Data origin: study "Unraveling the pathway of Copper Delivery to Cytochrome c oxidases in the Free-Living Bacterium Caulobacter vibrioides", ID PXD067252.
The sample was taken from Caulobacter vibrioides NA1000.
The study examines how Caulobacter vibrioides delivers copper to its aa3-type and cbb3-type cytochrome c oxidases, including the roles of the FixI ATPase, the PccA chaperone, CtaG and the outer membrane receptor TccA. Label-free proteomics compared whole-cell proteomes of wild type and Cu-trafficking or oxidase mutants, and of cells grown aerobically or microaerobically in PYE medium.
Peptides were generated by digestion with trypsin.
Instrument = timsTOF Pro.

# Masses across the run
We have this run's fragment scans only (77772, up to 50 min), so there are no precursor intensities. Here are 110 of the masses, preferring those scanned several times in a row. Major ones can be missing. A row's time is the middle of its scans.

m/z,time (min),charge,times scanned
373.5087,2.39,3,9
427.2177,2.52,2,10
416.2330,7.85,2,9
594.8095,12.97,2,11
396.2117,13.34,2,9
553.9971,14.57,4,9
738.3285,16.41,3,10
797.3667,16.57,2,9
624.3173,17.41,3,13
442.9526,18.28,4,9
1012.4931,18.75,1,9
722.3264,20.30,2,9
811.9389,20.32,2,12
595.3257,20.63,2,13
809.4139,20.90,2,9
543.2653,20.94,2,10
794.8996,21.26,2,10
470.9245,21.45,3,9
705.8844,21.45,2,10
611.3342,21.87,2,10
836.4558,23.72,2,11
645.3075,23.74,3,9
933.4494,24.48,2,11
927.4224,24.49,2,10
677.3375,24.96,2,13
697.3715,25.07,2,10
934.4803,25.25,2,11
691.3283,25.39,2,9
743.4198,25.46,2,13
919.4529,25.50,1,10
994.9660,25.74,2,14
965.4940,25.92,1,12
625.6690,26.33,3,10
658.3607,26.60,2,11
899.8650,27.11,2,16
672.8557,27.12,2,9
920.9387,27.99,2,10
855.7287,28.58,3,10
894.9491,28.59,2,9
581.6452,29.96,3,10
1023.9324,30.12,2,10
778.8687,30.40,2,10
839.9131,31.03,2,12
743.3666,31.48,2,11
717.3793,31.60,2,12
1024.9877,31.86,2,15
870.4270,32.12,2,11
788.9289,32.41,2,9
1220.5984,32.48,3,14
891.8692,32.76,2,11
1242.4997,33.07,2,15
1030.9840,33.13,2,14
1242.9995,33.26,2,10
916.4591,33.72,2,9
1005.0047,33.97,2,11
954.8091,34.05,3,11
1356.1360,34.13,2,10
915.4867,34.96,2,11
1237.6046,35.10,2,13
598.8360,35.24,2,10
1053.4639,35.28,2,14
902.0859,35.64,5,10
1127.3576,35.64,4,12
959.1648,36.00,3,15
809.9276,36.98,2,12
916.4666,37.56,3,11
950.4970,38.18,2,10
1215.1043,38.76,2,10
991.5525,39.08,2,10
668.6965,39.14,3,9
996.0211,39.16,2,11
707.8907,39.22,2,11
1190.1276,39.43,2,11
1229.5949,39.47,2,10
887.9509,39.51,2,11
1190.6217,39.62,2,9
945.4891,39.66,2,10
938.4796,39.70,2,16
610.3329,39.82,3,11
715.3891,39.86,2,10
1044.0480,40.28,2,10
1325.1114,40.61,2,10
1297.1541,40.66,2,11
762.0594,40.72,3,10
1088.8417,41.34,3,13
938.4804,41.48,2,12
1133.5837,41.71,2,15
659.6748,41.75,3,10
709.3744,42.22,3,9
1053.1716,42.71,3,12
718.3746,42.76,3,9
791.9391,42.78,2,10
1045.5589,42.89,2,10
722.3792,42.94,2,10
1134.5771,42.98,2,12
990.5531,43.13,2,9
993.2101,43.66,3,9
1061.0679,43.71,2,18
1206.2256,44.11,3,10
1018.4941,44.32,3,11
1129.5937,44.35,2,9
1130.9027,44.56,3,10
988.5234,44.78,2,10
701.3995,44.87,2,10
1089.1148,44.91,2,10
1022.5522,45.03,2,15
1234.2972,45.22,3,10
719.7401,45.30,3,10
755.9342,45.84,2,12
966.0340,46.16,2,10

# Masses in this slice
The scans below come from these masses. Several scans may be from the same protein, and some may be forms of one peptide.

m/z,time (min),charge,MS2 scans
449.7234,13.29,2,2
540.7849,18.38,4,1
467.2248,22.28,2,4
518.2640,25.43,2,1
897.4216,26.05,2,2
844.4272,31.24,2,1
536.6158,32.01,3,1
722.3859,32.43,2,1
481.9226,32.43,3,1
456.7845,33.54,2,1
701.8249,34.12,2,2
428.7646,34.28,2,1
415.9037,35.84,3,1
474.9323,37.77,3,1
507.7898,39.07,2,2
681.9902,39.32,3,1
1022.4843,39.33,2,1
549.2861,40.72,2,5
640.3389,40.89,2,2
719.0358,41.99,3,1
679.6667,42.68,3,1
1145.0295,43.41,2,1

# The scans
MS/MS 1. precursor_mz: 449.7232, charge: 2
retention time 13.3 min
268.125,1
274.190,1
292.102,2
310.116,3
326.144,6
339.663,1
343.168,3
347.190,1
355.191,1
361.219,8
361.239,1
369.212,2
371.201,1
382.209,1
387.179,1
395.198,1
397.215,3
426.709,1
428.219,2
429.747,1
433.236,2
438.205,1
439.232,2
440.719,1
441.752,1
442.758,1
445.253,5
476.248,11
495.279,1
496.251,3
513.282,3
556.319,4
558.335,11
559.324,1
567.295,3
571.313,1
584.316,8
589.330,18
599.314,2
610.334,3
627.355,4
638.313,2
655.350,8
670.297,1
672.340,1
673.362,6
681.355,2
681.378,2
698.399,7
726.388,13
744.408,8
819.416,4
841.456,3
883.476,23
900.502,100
Identified fragments: y2 +VR 274.190 | y3 +S 361.219 | y4 +D 476.248 | y5 +I 589.330 | y6 +H 726.388 | b3 +GDH 310.116 | y5-18 571.313 | y6-17^2 355.191 | b3-18 292.102 | parent-18^2 440.719
Peptide candidates:
1. GDHIDSVR 0.99
Protein: Melibiose carrier protein (CCNA_01822, A0A0H3C8W4)

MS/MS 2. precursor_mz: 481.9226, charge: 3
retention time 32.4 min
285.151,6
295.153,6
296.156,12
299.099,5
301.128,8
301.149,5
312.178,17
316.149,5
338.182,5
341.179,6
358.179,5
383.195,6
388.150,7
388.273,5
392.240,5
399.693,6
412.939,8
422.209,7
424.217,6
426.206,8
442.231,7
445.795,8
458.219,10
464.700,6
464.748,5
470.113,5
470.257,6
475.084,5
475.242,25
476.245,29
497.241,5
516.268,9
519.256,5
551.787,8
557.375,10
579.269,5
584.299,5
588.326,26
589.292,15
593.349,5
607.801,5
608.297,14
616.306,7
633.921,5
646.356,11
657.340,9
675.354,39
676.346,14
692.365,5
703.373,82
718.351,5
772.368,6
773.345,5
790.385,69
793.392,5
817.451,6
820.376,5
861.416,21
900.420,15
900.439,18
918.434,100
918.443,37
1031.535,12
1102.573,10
Identified fragments: y2 +HR 312.178 | y3 +Y 475.242 | y4 +L 588.326 | y5 +S 675.354 | y5^2 338.182 | y6 +D 790.385 | y7 +A 861.416 | y8 +G 918.443 | y9 +L 1031.535 | y9^2 516.268 | y10 +A 1102.573 | y10^2 551.787 | y11^2 +E 616.306 | y2-17 295.153 | y3-17 458.219 | y5-18 657.340 | y6-18 772.368 | y7-18^2 422.209 | y8-18 900.439 | y11-17^2 607.801 | parent-17^3 476.245 | YH internal 301.128 | DSL internal 316.149
Peptide candidates:
1. LVEALGADSLYHR 0.99
Protein: Ceramide hydroxylase (cerH, A0A0H3C677)

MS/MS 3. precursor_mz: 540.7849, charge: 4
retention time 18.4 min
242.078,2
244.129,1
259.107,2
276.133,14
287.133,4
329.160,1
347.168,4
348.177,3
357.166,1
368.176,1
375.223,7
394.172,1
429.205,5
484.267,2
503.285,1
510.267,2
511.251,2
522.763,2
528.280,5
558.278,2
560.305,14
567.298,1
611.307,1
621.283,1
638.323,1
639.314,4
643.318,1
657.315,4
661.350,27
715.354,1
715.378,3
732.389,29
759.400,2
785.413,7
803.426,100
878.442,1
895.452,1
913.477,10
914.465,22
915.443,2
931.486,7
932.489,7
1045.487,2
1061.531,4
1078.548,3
Identified fragments: no ion series assigned
Peptide candidates: unknown
Part of the spectrum fits: FQAATGQVEK (2+, m/z 539.78): b2 276.133 | y3 375.223 | y4 503.285 | y5 560.305 | y6 661.350 | y7 732.389 | y8 803.426 | y9 931.486

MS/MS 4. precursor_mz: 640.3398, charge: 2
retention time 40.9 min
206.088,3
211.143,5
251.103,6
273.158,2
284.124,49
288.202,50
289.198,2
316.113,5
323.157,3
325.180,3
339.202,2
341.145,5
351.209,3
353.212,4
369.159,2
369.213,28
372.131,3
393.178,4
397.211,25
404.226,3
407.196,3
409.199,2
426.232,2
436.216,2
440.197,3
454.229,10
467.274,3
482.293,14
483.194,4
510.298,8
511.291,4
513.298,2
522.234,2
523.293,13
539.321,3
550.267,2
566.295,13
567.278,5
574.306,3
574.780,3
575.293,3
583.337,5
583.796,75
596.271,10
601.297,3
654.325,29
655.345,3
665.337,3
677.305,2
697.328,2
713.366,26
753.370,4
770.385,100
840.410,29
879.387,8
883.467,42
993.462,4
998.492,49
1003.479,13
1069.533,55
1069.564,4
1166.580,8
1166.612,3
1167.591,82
Identified fragments: y2 +LR 288.202 | y4 +YD 566.295 | y5 +F 713.366 | y6 +G 770.385 | y7 +L 883.467 | y8 +D 998.492 | y9 +A 1069.533 | y10 +P 1166.580 | y10^2 583.796 | b2 +LP 211.143 | b4 +AD 397.211 | b5 +L 510.298 | y6-17 753.370 | y10-18^2 574.780 | y10-17^2 575.293 | a4 369.213 | PAD internal 284.124 | PADLG internal 454.229 | PADLGF internal 601.297
Peptide candidates:
1. LPADLGFYDLR 0.99
Protein: Glycosyltransferase family 99 protein WbsX (CCNA_00669, A0A0H3C4C1)

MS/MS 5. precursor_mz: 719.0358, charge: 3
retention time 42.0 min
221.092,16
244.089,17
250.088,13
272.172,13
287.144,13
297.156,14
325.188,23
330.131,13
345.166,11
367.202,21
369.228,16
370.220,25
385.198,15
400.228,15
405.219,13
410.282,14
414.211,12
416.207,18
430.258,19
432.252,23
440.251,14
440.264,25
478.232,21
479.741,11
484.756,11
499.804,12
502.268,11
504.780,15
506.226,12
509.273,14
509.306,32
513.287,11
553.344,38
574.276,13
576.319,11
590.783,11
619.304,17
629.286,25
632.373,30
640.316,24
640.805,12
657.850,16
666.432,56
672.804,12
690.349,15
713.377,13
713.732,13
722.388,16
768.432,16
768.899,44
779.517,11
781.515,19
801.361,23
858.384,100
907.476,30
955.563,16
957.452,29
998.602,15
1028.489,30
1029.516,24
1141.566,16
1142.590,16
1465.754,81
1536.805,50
Identified fragments: y5 629.286 | y7 +AT 801.361 | y8 +G 858.384 | y9 +V 957.452 | y10 +A 1028.489 | y11 +L 1141.566 | y15 1465.754 | y16 +A 1536.805 | y16^2 768.899 | b3 +GEG 244.089 | b5 +VY 506.226 | b6 +L 619.304 | b7 +A 690.349 | APGA internal 297.156 | PGAV internal 325.188 | PGAVLA internal 509.306
Peptide candidates:
1. GEGVYLAPGAVLAVGATMEHGR 0.90
Protein: DadA-related amino acid oxidase (CCNA_02414, A0A0H3C908)

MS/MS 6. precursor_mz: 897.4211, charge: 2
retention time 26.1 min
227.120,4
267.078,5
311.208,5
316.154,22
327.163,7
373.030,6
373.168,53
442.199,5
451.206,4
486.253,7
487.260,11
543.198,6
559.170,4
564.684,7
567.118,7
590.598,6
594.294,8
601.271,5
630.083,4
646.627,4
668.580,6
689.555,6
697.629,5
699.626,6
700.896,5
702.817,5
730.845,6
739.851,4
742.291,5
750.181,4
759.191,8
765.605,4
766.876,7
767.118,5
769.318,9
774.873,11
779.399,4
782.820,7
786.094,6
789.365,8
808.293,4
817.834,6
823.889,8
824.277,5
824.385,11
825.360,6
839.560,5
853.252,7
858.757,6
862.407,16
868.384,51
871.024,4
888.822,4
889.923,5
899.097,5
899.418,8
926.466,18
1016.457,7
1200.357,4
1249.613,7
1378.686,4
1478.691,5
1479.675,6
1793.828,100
Identified fragments: y3 +PAE 316.154 | y4 +G 373.168 | y5 +L 486.253 | y10 926.466 | y13 +SHV 1249.613 | y16^2 +PSD 774.873 | b8 769.318 | b9 +V 868.384 | b16 1478.691 | b16^2 739.851 | b18^2 +PA 823.889 | b15-17^2 702.817 | b16-18^2 730.845 | parent 1793.828 | b18^2 isotope 824.385
Peptide candidates:
1. SSAPSDSHVPSNAALGPAE 0.90
Protein: Melibiose carrier protein (CCNA_01822, A0A0H3C8W4)

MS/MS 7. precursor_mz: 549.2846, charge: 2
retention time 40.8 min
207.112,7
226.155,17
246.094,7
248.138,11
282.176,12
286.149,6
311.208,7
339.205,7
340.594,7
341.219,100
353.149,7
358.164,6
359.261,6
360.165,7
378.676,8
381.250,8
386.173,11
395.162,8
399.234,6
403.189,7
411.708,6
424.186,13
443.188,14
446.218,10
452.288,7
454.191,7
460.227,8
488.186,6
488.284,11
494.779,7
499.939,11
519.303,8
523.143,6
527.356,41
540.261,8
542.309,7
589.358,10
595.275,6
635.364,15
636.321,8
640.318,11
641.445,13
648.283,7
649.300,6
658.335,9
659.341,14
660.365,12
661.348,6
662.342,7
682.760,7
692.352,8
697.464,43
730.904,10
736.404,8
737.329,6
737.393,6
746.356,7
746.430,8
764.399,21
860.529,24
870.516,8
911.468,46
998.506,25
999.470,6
Identified fragments: y3 +PPK 341.219 | y4 +F 488.284 | y5 +F 635.364 | y6 +E 764.399 | y7 +F 911.468 | y8 +S 998.506 | y2-18 226.155 | FEF internal 424.186
Peptide candidates:
1. VSFEFFPPK 0.99
Protein: Methylenetetrahydrofolate reductase (CCNA_02224, A0A0H3C9A8)

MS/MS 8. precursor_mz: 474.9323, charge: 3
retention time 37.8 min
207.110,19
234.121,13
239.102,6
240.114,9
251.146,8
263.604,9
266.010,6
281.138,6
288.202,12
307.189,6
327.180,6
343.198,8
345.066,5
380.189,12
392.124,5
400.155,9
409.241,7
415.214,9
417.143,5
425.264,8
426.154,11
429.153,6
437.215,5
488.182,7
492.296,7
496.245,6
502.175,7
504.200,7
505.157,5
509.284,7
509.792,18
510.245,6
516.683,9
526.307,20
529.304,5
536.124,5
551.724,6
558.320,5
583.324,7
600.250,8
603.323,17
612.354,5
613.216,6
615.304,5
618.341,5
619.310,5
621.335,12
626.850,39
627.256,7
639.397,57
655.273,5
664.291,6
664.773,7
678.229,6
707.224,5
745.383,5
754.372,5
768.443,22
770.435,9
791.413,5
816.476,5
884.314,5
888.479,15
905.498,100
Identified fragments: y2 +IR 288.202 | y3 +H 425.264 | y4 +T 526.307 | y5 +L 639.397 | y6 +E 768.443 | y7 +H 905.498 | y8^2 +I 509.792 | y9^2 +F 583.324 | y10^2 +S 626.850 | y4-17 509.284 | y7-17 888.479 | y10-17^2 618.341
Peptide candidates:
1. GLSFIHELTHIR 0.99
Protein: Ceramide hydroxylase (cerH, A0A0H3C677)

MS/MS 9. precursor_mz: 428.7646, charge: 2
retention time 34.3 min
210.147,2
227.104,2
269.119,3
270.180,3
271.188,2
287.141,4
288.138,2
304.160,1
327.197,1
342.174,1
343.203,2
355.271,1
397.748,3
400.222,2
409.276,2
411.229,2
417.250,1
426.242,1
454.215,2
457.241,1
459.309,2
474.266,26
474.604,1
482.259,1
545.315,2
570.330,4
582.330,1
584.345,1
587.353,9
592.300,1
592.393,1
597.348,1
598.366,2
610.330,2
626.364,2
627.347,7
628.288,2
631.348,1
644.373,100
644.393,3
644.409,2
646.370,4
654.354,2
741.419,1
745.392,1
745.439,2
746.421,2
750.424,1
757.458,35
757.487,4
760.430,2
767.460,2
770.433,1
Identified fragments: y2 +ER 304.160 | y3 +L 417.250 | y4 +G 474.266 | y5 +L 587.353 | y6 +G 644.373 | y7 +L 757.458 | b3 +VLG 270.180 | y2-17 287.141 | y3-17 400.222 | y4-17 457.241 | y5-17 570.330 | y6-18 626.364 | y6-17 627.347
Peptide candidates:
1. VLGLGLER 0.99
Protein: DadA-related amino acid oxidase (CCNA_02414, A0A0H3C908)

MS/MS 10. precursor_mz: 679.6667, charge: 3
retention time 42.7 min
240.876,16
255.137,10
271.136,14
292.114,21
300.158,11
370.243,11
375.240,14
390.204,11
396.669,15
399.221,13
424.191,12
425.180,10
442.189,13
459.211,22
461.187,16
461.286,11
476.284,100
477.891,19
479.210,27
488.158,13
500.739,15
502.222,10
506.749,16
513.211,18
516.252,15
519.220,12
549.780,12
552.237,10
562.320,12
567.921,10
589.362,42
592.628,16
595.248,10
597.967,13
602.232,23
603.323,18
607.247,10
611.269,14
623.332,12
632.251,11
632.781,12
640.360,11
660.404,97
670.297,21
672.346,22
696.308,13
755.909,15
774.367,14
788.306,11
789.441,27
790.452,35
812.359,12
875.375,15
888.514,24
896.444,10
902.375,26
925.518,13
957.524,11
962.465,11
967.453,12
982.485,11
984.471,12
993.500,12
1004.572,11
Identified fragments: y3 +VTR 375.240 | y4 +T 476.284 | y5 +L 589.362 | y6 +A 660.404 | y7 +E 789.441 | y8 +V 888.514 | y18^2 962.465 | b7 670.297 | y17-17^2 896.444 | VEA internal 300.158 | PSEGA internal 442.189
Peptide candidates:
1. LDPSEGAC(cam)AFTVEALTVTR 0.90
Protein: Glycosyltransferase family 99 protein WbsX (CCNA_00669, A0A0H3C4C1)

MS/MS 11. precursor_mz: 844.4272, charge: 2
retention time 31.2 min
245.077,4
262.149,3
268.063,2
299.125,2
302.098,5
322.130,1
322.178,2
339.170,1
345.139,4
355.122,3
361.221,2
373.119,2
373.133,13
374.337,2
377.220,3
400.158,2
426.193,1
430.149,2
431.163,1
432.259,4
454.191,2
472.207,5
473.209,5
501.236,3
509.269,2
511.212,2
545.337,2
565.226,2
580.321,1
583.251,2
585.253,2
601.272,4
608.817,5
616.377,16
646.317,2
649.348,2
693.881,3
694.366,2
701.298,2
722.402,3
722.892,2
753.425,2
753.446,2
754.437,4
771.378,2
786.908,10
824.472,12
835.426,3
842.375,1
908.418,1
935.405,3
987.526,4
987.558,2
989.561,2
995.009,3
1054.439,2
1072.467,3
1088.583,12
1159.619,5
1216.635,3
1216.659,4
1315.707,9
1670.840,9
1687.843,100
Identified fragments: y2 +SR 262.149 | y3 +V 361.221 | y4 +A 432.259 | y5 +I 545.337 | y6 +A 616.377 | y7 +H 753.446 | y8 +A 824.472 | y9 +Y 987.526 | y10 +T 1088.583 | y11 +A 1159.619 | y11^2 580.321 | y12 +G 1216.635 | y12^2 608.817 | y13 +V 1315.707 | y14^2 +A 693.881 | y15^2 +G 722.402 | y16^2 +E 786.908 | b2 +DE 245.077 | b3 +G 302.098 | b4 +A 373.133 | b5 +V 472.207 | b8 +GAT 701.298 | b10 +YA 935.405 | b11 +H 1072.467 | y13-18^2 649.348 | b4-18 355.122 | b5-18 454.191 | b6-18 511.212 | b11-18 1054.439 | a4 345.139 | parent-18^2 835.426 | parent 1687.843
Peptide candidates:
1. DEGAVGATYAHAIAVSR 0.99
Protein: Glycosyltransferase family 99 protein WbsX (CCNA_00669, A0A0H3C4C1)

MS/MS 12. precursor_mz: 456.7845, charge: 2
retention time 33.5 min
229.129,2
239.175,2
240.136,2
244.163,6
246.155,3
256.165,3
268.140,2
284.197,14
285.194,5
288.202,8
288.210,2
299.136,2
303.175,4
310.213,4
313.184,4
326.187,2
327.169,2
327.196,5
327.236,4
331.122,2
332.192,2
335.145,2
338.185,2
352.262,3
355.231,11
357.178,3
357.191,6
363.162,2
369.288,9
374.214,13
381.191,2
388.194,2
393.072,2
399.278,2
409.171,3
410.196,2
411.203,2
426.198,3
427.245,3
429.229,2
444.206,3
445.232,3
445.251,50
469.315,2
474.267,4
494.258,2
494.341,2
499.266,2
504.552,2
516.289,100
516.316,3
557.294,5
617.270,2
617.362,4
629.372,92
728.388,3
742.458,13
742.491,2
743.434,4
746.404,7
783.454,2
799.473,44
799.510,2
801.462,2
Identified fragments: y2 +AR 246.155 | y3 +G 303.175 | y4 +A 374.214 | y5 +A 445.251 | y6 +A 516.289 | y7 +L 629.372 | y8 +L 742.458 | y9 +G 799.473 | b3 +LGL 284.197 | y2-17 229.129 | y4-17 357.191 | y6-17 499.266 | LAA internal 256.165 | GLLA internal 355.231
Peptide candidates:
1. LGLLAAAGAR 0.99
Protein: Glycosyltransferase family 99 protein WbsX (CCNA_00669, A0A0H3C4C1)

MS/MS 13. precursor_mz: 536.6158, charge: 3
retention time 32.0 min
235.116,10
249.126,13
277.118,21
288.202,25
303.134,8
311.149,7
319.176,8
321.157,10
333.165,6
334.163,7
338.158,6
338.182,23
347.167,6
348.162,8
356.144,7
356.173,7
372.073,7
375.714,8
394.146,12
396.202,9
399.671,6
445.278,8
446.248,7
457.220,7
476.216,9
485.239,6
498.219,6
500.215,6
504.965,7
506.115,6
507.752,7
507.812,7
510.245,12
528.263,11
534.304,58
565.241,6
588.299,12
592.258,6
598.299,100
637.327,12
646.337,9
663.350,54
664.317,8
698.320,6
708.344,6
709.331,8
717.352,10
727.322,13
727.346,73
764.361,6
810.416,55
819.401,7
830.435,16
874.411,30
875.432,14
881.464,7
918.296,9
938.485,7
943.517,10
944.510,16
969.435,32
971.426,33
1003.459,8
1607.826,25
Identified fragments: y2 +LR 288.202 | y6 588.299 | y7 +E 717.352 | y8 +L 830.435 | y9 +L 943.517 | b3 +HAF 356.173 | b5 +AT 528.263 | b6^2 +H 333.165 | b8^2 +LL 446.248 | b3-18 338.158 | b5-18 510.245 | b14-18^2 708.344 | parent 1607.826
Peptide candidates:
1. HAFATHLLEGGADLR 0.90
Protein: Tyrosine recombinase XerD (xerD, Q9A437)
Probable co-eluting peptide: AGAFELM(ox)YR (2+, m/z 537.26): y2 338.182 | b5 476.216 | y4 598.299 | y5 727.346 | y6 874.411

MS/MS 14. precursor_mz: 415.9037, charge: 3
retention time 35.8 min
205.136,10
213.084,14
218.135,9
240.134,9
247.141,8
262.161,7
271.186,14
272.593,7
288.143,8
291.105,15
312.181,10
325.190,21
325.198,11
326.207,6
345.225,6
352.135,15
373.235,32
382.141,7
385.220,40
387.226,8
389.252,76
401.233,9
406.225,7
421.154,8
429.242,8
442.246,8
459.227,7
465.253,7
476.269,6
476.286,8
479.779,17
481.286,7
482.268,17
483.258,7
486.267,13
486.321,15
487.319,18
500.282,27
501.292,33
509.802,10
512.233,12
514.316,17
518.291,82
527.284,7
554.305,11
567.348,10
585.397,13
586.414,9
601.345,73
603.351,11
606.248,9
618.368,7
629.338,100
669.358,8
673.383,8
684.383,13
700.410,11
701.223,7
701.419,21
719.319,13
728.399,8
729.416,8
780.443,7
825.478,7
Identified fragments: y3 +TLR 389.252 | y4 +E 518.291 | b3 +DIR 385.220 | b4 +P 482.268 | b5 +F 629.338 | b6 +V 728.399 | y4-18 500.282 | b4-17 465.253 | b9-18^2 527.284 | a5 601.345 | a6 700.410 | IRPF internal 514.316
Peptide candidates:
1. DIRPFVETLR 0.99
Protein: Glycosyltransferase family 99 protein WbsX (CCNA_00669, A0A0H3C4C1)

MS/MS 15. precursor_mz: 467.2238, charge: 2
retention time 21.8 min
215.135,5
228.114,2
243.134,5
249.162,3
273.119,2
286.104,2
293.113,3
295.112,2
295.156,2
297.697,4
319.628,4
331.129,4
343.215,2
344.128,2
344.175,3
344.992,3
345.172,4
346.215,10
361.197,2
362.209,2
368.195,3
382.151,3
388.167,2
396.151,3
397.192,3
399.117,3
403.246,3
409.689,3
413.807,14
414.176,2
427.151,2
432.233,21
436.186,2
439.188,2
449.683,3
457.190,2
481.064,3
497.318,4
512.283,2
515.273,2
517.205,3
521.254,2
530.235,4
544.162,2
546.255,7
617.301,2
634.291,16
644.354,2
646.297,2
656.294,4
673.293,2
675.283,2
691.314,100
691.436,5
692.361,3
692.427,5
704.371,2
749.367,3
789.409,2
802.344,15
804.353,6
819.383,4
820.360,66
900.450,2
Identified fragments: y2 +WR 361.197 | y3 +A 432.233 | y5 +SD 634.291 | y6 +G 691.314 | y7 +E 820.360 | b2 +IE 243.134 | y2-17 344.175 | y4-17 530.235 | y6-18 673.293 | y7-18 802.344 | a2 215.135
Peptide candidates:
1. IEGSDAWR 0.99
Protein: DadA-related amino acid oxidase (CCNA_02414, A0A0H3C908)

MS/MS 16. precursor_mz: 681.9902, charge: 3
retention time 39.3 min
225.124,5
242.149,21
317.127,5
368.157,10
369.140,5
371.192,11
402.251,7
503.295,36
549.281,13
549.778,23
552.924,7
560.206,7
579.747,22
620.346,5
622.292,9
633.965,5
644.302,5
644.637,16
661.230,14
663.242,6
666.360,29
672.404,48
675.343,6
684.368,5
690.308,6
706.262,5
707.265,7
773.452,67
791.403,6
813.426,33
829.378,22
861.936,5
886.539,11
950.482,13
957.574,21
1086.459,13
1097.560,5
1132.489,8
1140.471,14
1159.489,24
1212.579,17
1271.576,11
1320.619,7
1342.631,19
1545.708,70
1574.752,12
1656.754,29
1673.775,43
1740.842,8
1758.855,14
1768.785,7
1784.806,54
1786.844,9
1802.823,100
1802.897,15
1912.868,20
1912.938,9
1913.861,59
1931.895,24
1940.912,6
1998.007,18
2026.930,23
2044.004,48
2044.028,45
Identified fragments: y3 +LNR 402.251 | y4 +T 503.295 | y5 +Y 666.360 | y6 +F 813.426 | y7 +H 950.482 | y8 +F 1097.560 | y8^2 549.281 | y9 +D 1212.579 | y12 +GFE 1545.708 | y13 +Q 1673.775 | y14 +E 1802.823 | b2 +LQ 242.149 | b3 +E 371.192 | y13-17 1656.754 | y14-18 1784.806 | y15-18 1912.868 | y15-17 1913.861 | b2-17 225.124
Peptide candidates:
1. LQEQGFEDFHFYTLNR 0.99
Protein: Methylenetetrahydrofolate reductase (CCNA_02224, A0A0H3C9A8)

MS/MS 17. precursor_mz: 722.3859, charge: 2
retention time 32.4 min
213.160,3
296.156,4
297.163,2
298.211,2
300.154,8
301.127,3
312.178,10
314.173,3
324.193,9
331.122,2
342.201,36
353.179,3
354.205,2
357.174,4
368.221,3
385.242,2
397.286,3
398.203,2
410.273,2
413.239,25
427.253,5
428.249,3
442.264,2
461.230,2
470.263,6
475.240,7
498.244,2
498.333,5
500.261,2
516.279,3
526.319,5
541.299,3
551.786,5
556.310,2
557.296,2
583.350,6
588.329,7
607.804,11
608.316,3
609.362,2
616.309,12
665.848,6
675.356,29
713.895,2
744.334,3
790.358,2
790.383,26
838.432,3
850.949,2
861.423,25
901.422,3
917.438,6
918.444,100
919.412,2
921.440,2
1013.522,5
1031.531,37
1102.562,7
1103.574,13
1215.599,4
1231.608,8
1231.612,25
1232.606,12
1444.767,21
Same neutral mass as scan 2, at another charge and at about the same time. Recurring here: that scan's y5, y6, y7, y8, y9, y10, y10^2 and y11^2.
Identified fragments: y2 +HR 312.178 | y3 +Y 475.240 | y4 +L 588.329 | y5 +S 675.356 | y6 +D 790.383 | y7 +A 861.423 | y8 +G 918.444 | y9 +L 1031.531 | y10 +A 1102.562 | y10^2 551.786 | y11 +E 1231.608 | y11^2 616.309 | y12^2 +V 665.848 | b2 +LV 213.160 | b3 +E 342.201 | b4 +A 413.239 | b5 +L 526.319 | b6 +G 583.350 | y8-17 901.422 | y9-18 1013.522 | b3-18 324.193 | b9-18 838.432 | a4 385.242 | VEA internal 300.154 | YH internal 301.127 | EAL internal 314.173 | GADS internal 331.122 | LGAD internal 357.174 | y11 isotope 1232.606
Peptide candidates:
1. LVEALGADSLYHR 0.99
Protein: Ceramide hydroxylase (cerH, A0A0H3C677)

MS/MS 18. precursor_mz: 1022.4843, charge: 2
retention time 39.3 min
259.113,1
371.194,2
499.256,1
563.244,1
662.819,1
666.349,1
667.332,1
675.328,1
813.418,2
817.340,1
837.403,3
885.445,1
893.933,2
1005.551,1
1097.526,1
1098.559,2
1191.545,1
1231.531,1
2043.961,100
The same neutral mass as scan 16, in a different charge state and at about the same time. The peaks in common include scan 16's b3, y5 and y6.
Identified fragments: y5 666.349 | y6 +F 813.418 | y13^2 837.403 | b3 +LQE 371.194 | b4 +Q 499.256 | b10 1231.531 | parent 2043.961
Peptide candidates:
1. LQEQGFEDFHFYTLNR 0.90
Protein: Methylenetetrahydrofolate reductase (CCNA_02224, A0A0H3C9A8)

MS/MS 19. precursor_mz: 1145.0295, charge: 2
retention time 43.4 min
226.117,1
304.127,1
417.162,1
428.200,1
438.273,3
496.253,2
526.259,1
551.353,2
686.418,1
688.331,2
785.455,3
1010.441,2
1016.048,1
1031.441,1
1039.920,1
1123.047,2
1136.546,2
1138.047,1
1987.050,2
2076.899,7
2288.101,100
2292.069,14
Identified fragments: y4 496.253 | y9 1031.441 | y18^2 1010.441 | y19 +G 2076.899 | b5 438.273 | b6 +L 551.353 | b8 +YA 785.455
Peptide candidates:
1. LVGPALYADWGDGFSEDSYAR 0.90
Protein: Glycosyltransferase family 99 protein WbsX (CCNA_00669, A0A0H3C4C1)

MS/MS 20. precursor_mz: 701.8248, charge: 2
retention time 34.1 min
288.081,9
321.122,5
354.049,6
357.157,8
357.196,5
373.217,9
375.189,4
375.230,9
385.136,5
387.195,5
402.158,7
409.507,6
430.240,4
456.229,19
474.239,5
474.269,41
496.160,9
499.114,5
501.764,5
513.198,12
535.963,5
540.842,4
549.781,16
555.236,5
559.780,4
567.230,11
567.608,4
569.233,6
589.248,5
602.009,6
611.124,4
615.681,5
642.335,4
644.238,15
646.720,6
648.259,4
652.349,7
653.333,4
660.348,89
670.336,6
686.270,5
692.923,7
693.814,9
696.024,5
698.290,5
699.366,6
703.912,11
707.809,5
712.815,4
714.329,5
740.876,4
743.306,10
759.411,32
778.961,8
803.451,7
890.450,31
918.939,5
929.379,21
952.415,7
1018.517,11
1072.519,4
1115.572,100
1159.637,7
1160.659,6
Identified fragments: y3 +PTR 373.217 | y4 +T 474.269 | y5 +W 660.348 | y6 +V 759.411 | y7 +M 890.450 | y8 +Q 1018.517 | y9 +P 1115.572 | b3 +DGD 288.081 | b4 +P 385.136 | b5 +Q 513.198 | b6 +M 644.238 | b7 +V 743.306 | b8 +W 929.379 | y5-18 642.335 | y9-17^2 549.781 | b5-17 496.160 | PQM internal 357.157 | PQMV internal 456.229
Peptide candidates:
1. DGDPQMVWTPTR 0.99
Protein: Glycosyltransferase family 99 protein WbsX (CCNA_00669, A0A0H3C4C1)

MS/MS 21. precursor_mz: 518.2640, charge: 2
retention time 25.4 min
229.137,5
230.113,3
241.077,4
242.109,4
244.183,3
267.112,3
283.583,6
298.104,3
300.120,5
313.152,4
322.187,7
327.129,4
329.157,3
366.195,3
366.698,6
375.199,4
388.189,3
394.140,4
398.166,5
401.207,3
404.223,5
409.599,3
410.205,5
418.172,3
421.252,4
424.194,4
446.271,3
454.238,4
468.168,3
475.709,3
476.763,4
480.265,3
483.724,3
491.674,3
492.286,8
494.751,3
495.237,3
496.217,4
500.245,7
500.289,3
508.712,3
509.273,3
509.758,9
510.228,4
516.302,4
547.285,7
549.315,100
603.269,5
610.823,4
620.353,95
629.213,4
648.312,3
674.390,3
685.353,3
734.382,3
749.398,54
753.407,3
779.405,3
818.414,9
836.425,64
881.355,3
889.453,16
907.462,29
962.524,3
Identified fragments: y2 +FR 322.187 | y3 +V 421.252 | y4 +A 492.286 | y5 +G 549.315 | y6 +A 620.353 | y7 +E 749.398 | y7^2 375.199 | y8 +S 836.425 | y9 +A 907.462 | y9^2 454.238 | y3-17 404.223 | y7-18^2 366.195 | y8-18 818.414 | y8-17^2 410.205 | y9-18 889.453 | b5-18 398.166 | parent-17^2 509.758 | AAS internal 230.113
Peptide candidates:
1. GAASEAGAVFR 0.99
Protein: DadA-related amino acid oxidase (CCNA_02414, A0A0H3C908)

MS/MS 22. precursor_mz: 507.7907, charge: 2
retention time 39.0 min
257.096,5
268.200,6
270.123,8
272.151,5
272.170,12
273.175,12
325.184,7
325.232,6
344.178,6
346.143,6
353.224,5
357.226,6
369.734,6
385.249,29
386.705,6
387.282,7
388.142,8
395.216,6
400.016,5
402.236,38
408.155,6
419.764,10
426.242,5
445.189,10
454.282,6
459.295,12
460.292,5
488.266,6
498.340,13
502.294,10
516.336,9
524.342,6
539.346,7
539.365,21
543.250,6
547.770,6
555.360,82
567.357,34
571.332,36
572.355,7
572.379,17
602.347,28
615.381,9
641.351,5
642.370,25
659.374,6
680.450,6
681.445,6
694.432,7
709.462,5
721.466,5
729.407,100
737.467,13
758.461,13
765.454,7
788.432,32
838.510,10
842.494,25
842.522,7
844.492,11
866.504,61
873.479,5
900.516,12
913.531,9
Identified fragments: y2 +PR 272.170 | y3 +L 385.249 | y4 +W 571.332 | y5 +A 642.370 | y6 +S 729.407 | y7 +L 842.494 | y8 +A 913.531 | b5-18 426.242
Peptide candidates:
1. TALSAWLPR 0.99
Protein: Glycosyltransferase family 99 protein WbsX (CCNA_00669, A0A0H3C4C1)
Probable co-eluting peptide: TVRPILGEVGILPR (3+, m/z 507.31): b3 357.226 | y4 498.340 | y5 555.360 | b5 567.357 | b7 737.467 | b8 866.504

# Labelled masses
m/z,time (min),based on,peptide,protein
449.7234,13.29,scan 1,GDHIDSVR,Melibiose carrier protein (A0A0H3C8W4)
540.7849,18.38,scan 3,unassigned,-
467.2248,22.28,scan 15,IEGSDAWR,DadA-related amino acid oxidase (A0A0H3C908)
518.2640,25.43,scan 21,GAASEAGAVFR,DadA-related amino acid oxidase (A0A0H3C908)
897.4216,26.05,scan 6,SSAPSDSHVPSNAALGPAE,Melibiose carrier protein (A0A0H3C8W4)
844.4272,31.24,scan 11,DEGAVGATYAHAIAVSR,Glycosyltransferase family 99 protein WbsX (A0A0H3C4C1)
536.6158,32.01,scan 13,HAFATHLLEGGADLR,xerD
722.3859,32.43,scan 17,LVEALGADSLYHR,cerH
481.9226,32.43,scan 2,LVEALGADSLYHR,cerH
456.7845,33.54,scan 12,LGLLAAAGAR,Glycosyltransferase family 99 protein WbsX (A0A0H3C4C1)
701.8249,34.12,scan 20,DGDPQMVWTPTR,Glycosyltransferase family 99 protein WbsX (A0A0H3C4C1)
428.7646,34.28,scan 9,VLGLGLER,DadA-related amino acid oxidase (A0A0H3C908)
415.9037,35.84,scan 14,DIRPFVETLR,Glycosyltransferase family 99 protein WbsX (A0A0H3C4C1)
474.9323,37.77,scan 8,GLSFIHELTHIR,cerH
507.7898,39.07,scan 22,TALSAWLPR,Glycosyltransferase family 99 protein WbsX (A0A0H3C4C1)
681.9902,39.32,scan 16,LQEQGFEDFHFYTLNR,Methylenetetrahydrofolate reductase (A0A0H3C9A8)
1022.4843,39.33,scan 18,LQEQGFEDFHFYTLNR,Methylenetetrahydrofolate reductase (A0A0H3C9A8)
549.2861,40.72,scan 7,VSFEFFPPK,Methylenetetrahydrofolate reductase (A0A0H3C9A8)
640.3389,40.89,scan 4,LPADLGFYDLR,Glycosyltransferase family 99 protein WbsX (A0A0H3C4C1)
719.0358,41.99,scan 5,GEGVYLAPGAVLAVGATMEHGR,DadA-related amino acid oxidase (A0A0H3C908)
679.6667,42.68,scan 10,LDPSEGAC(cam)AFTVEALTVTR,Glycosyltransferase family 99 protein WbsX (A0A0H3C4C1)
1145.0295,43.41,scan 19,LVGPALYADWGDGFSEDSYAR,Glycosyltransferase family 99 protein WbsX (A0A0H3C4C1)

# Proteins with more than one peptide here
- Scans 1 and 6: 2 peptides of Melibiose carrier protein (CCNA_01822, A0A0H3C8W4). These scans cover residues 176-183 and 452-470 of its 470 residues.
- Scans 2, 8 and 17: 2 peptides of Ceramide hydroxylase (cerH, A0A0H3C677). These scans cover residues 70-81 and 309-321 of its 351 residues.
- Scans 4, 10, 11, 12, 14, 19, 20 and 22: 8 peptides of Glycosyltransferase family 99 protein WbsX (CCNA_00669, A0A0H3C4C1). These scans cover residues 31-42, 67-87, 111-129, 182-198, 265-275, 562-570, 653-662 and 716-725 of its 818 residues.
- Scans 5, 9, 15 and 21: 4 peptides of DadA-related amino acid oxidase (CCNA_02414, A0A0H3C908). These scans cover residues 84-91, 96-103, 138-148 and 216-237 of its 338 residues.
- Scans 7, 16 and 18: 2 peptides of Methylenetetrahydrofolate reductase (CCNA_02224, A0A0H3C9A8). These scans cover residues 25-33 and 274-289 of its 314 residues.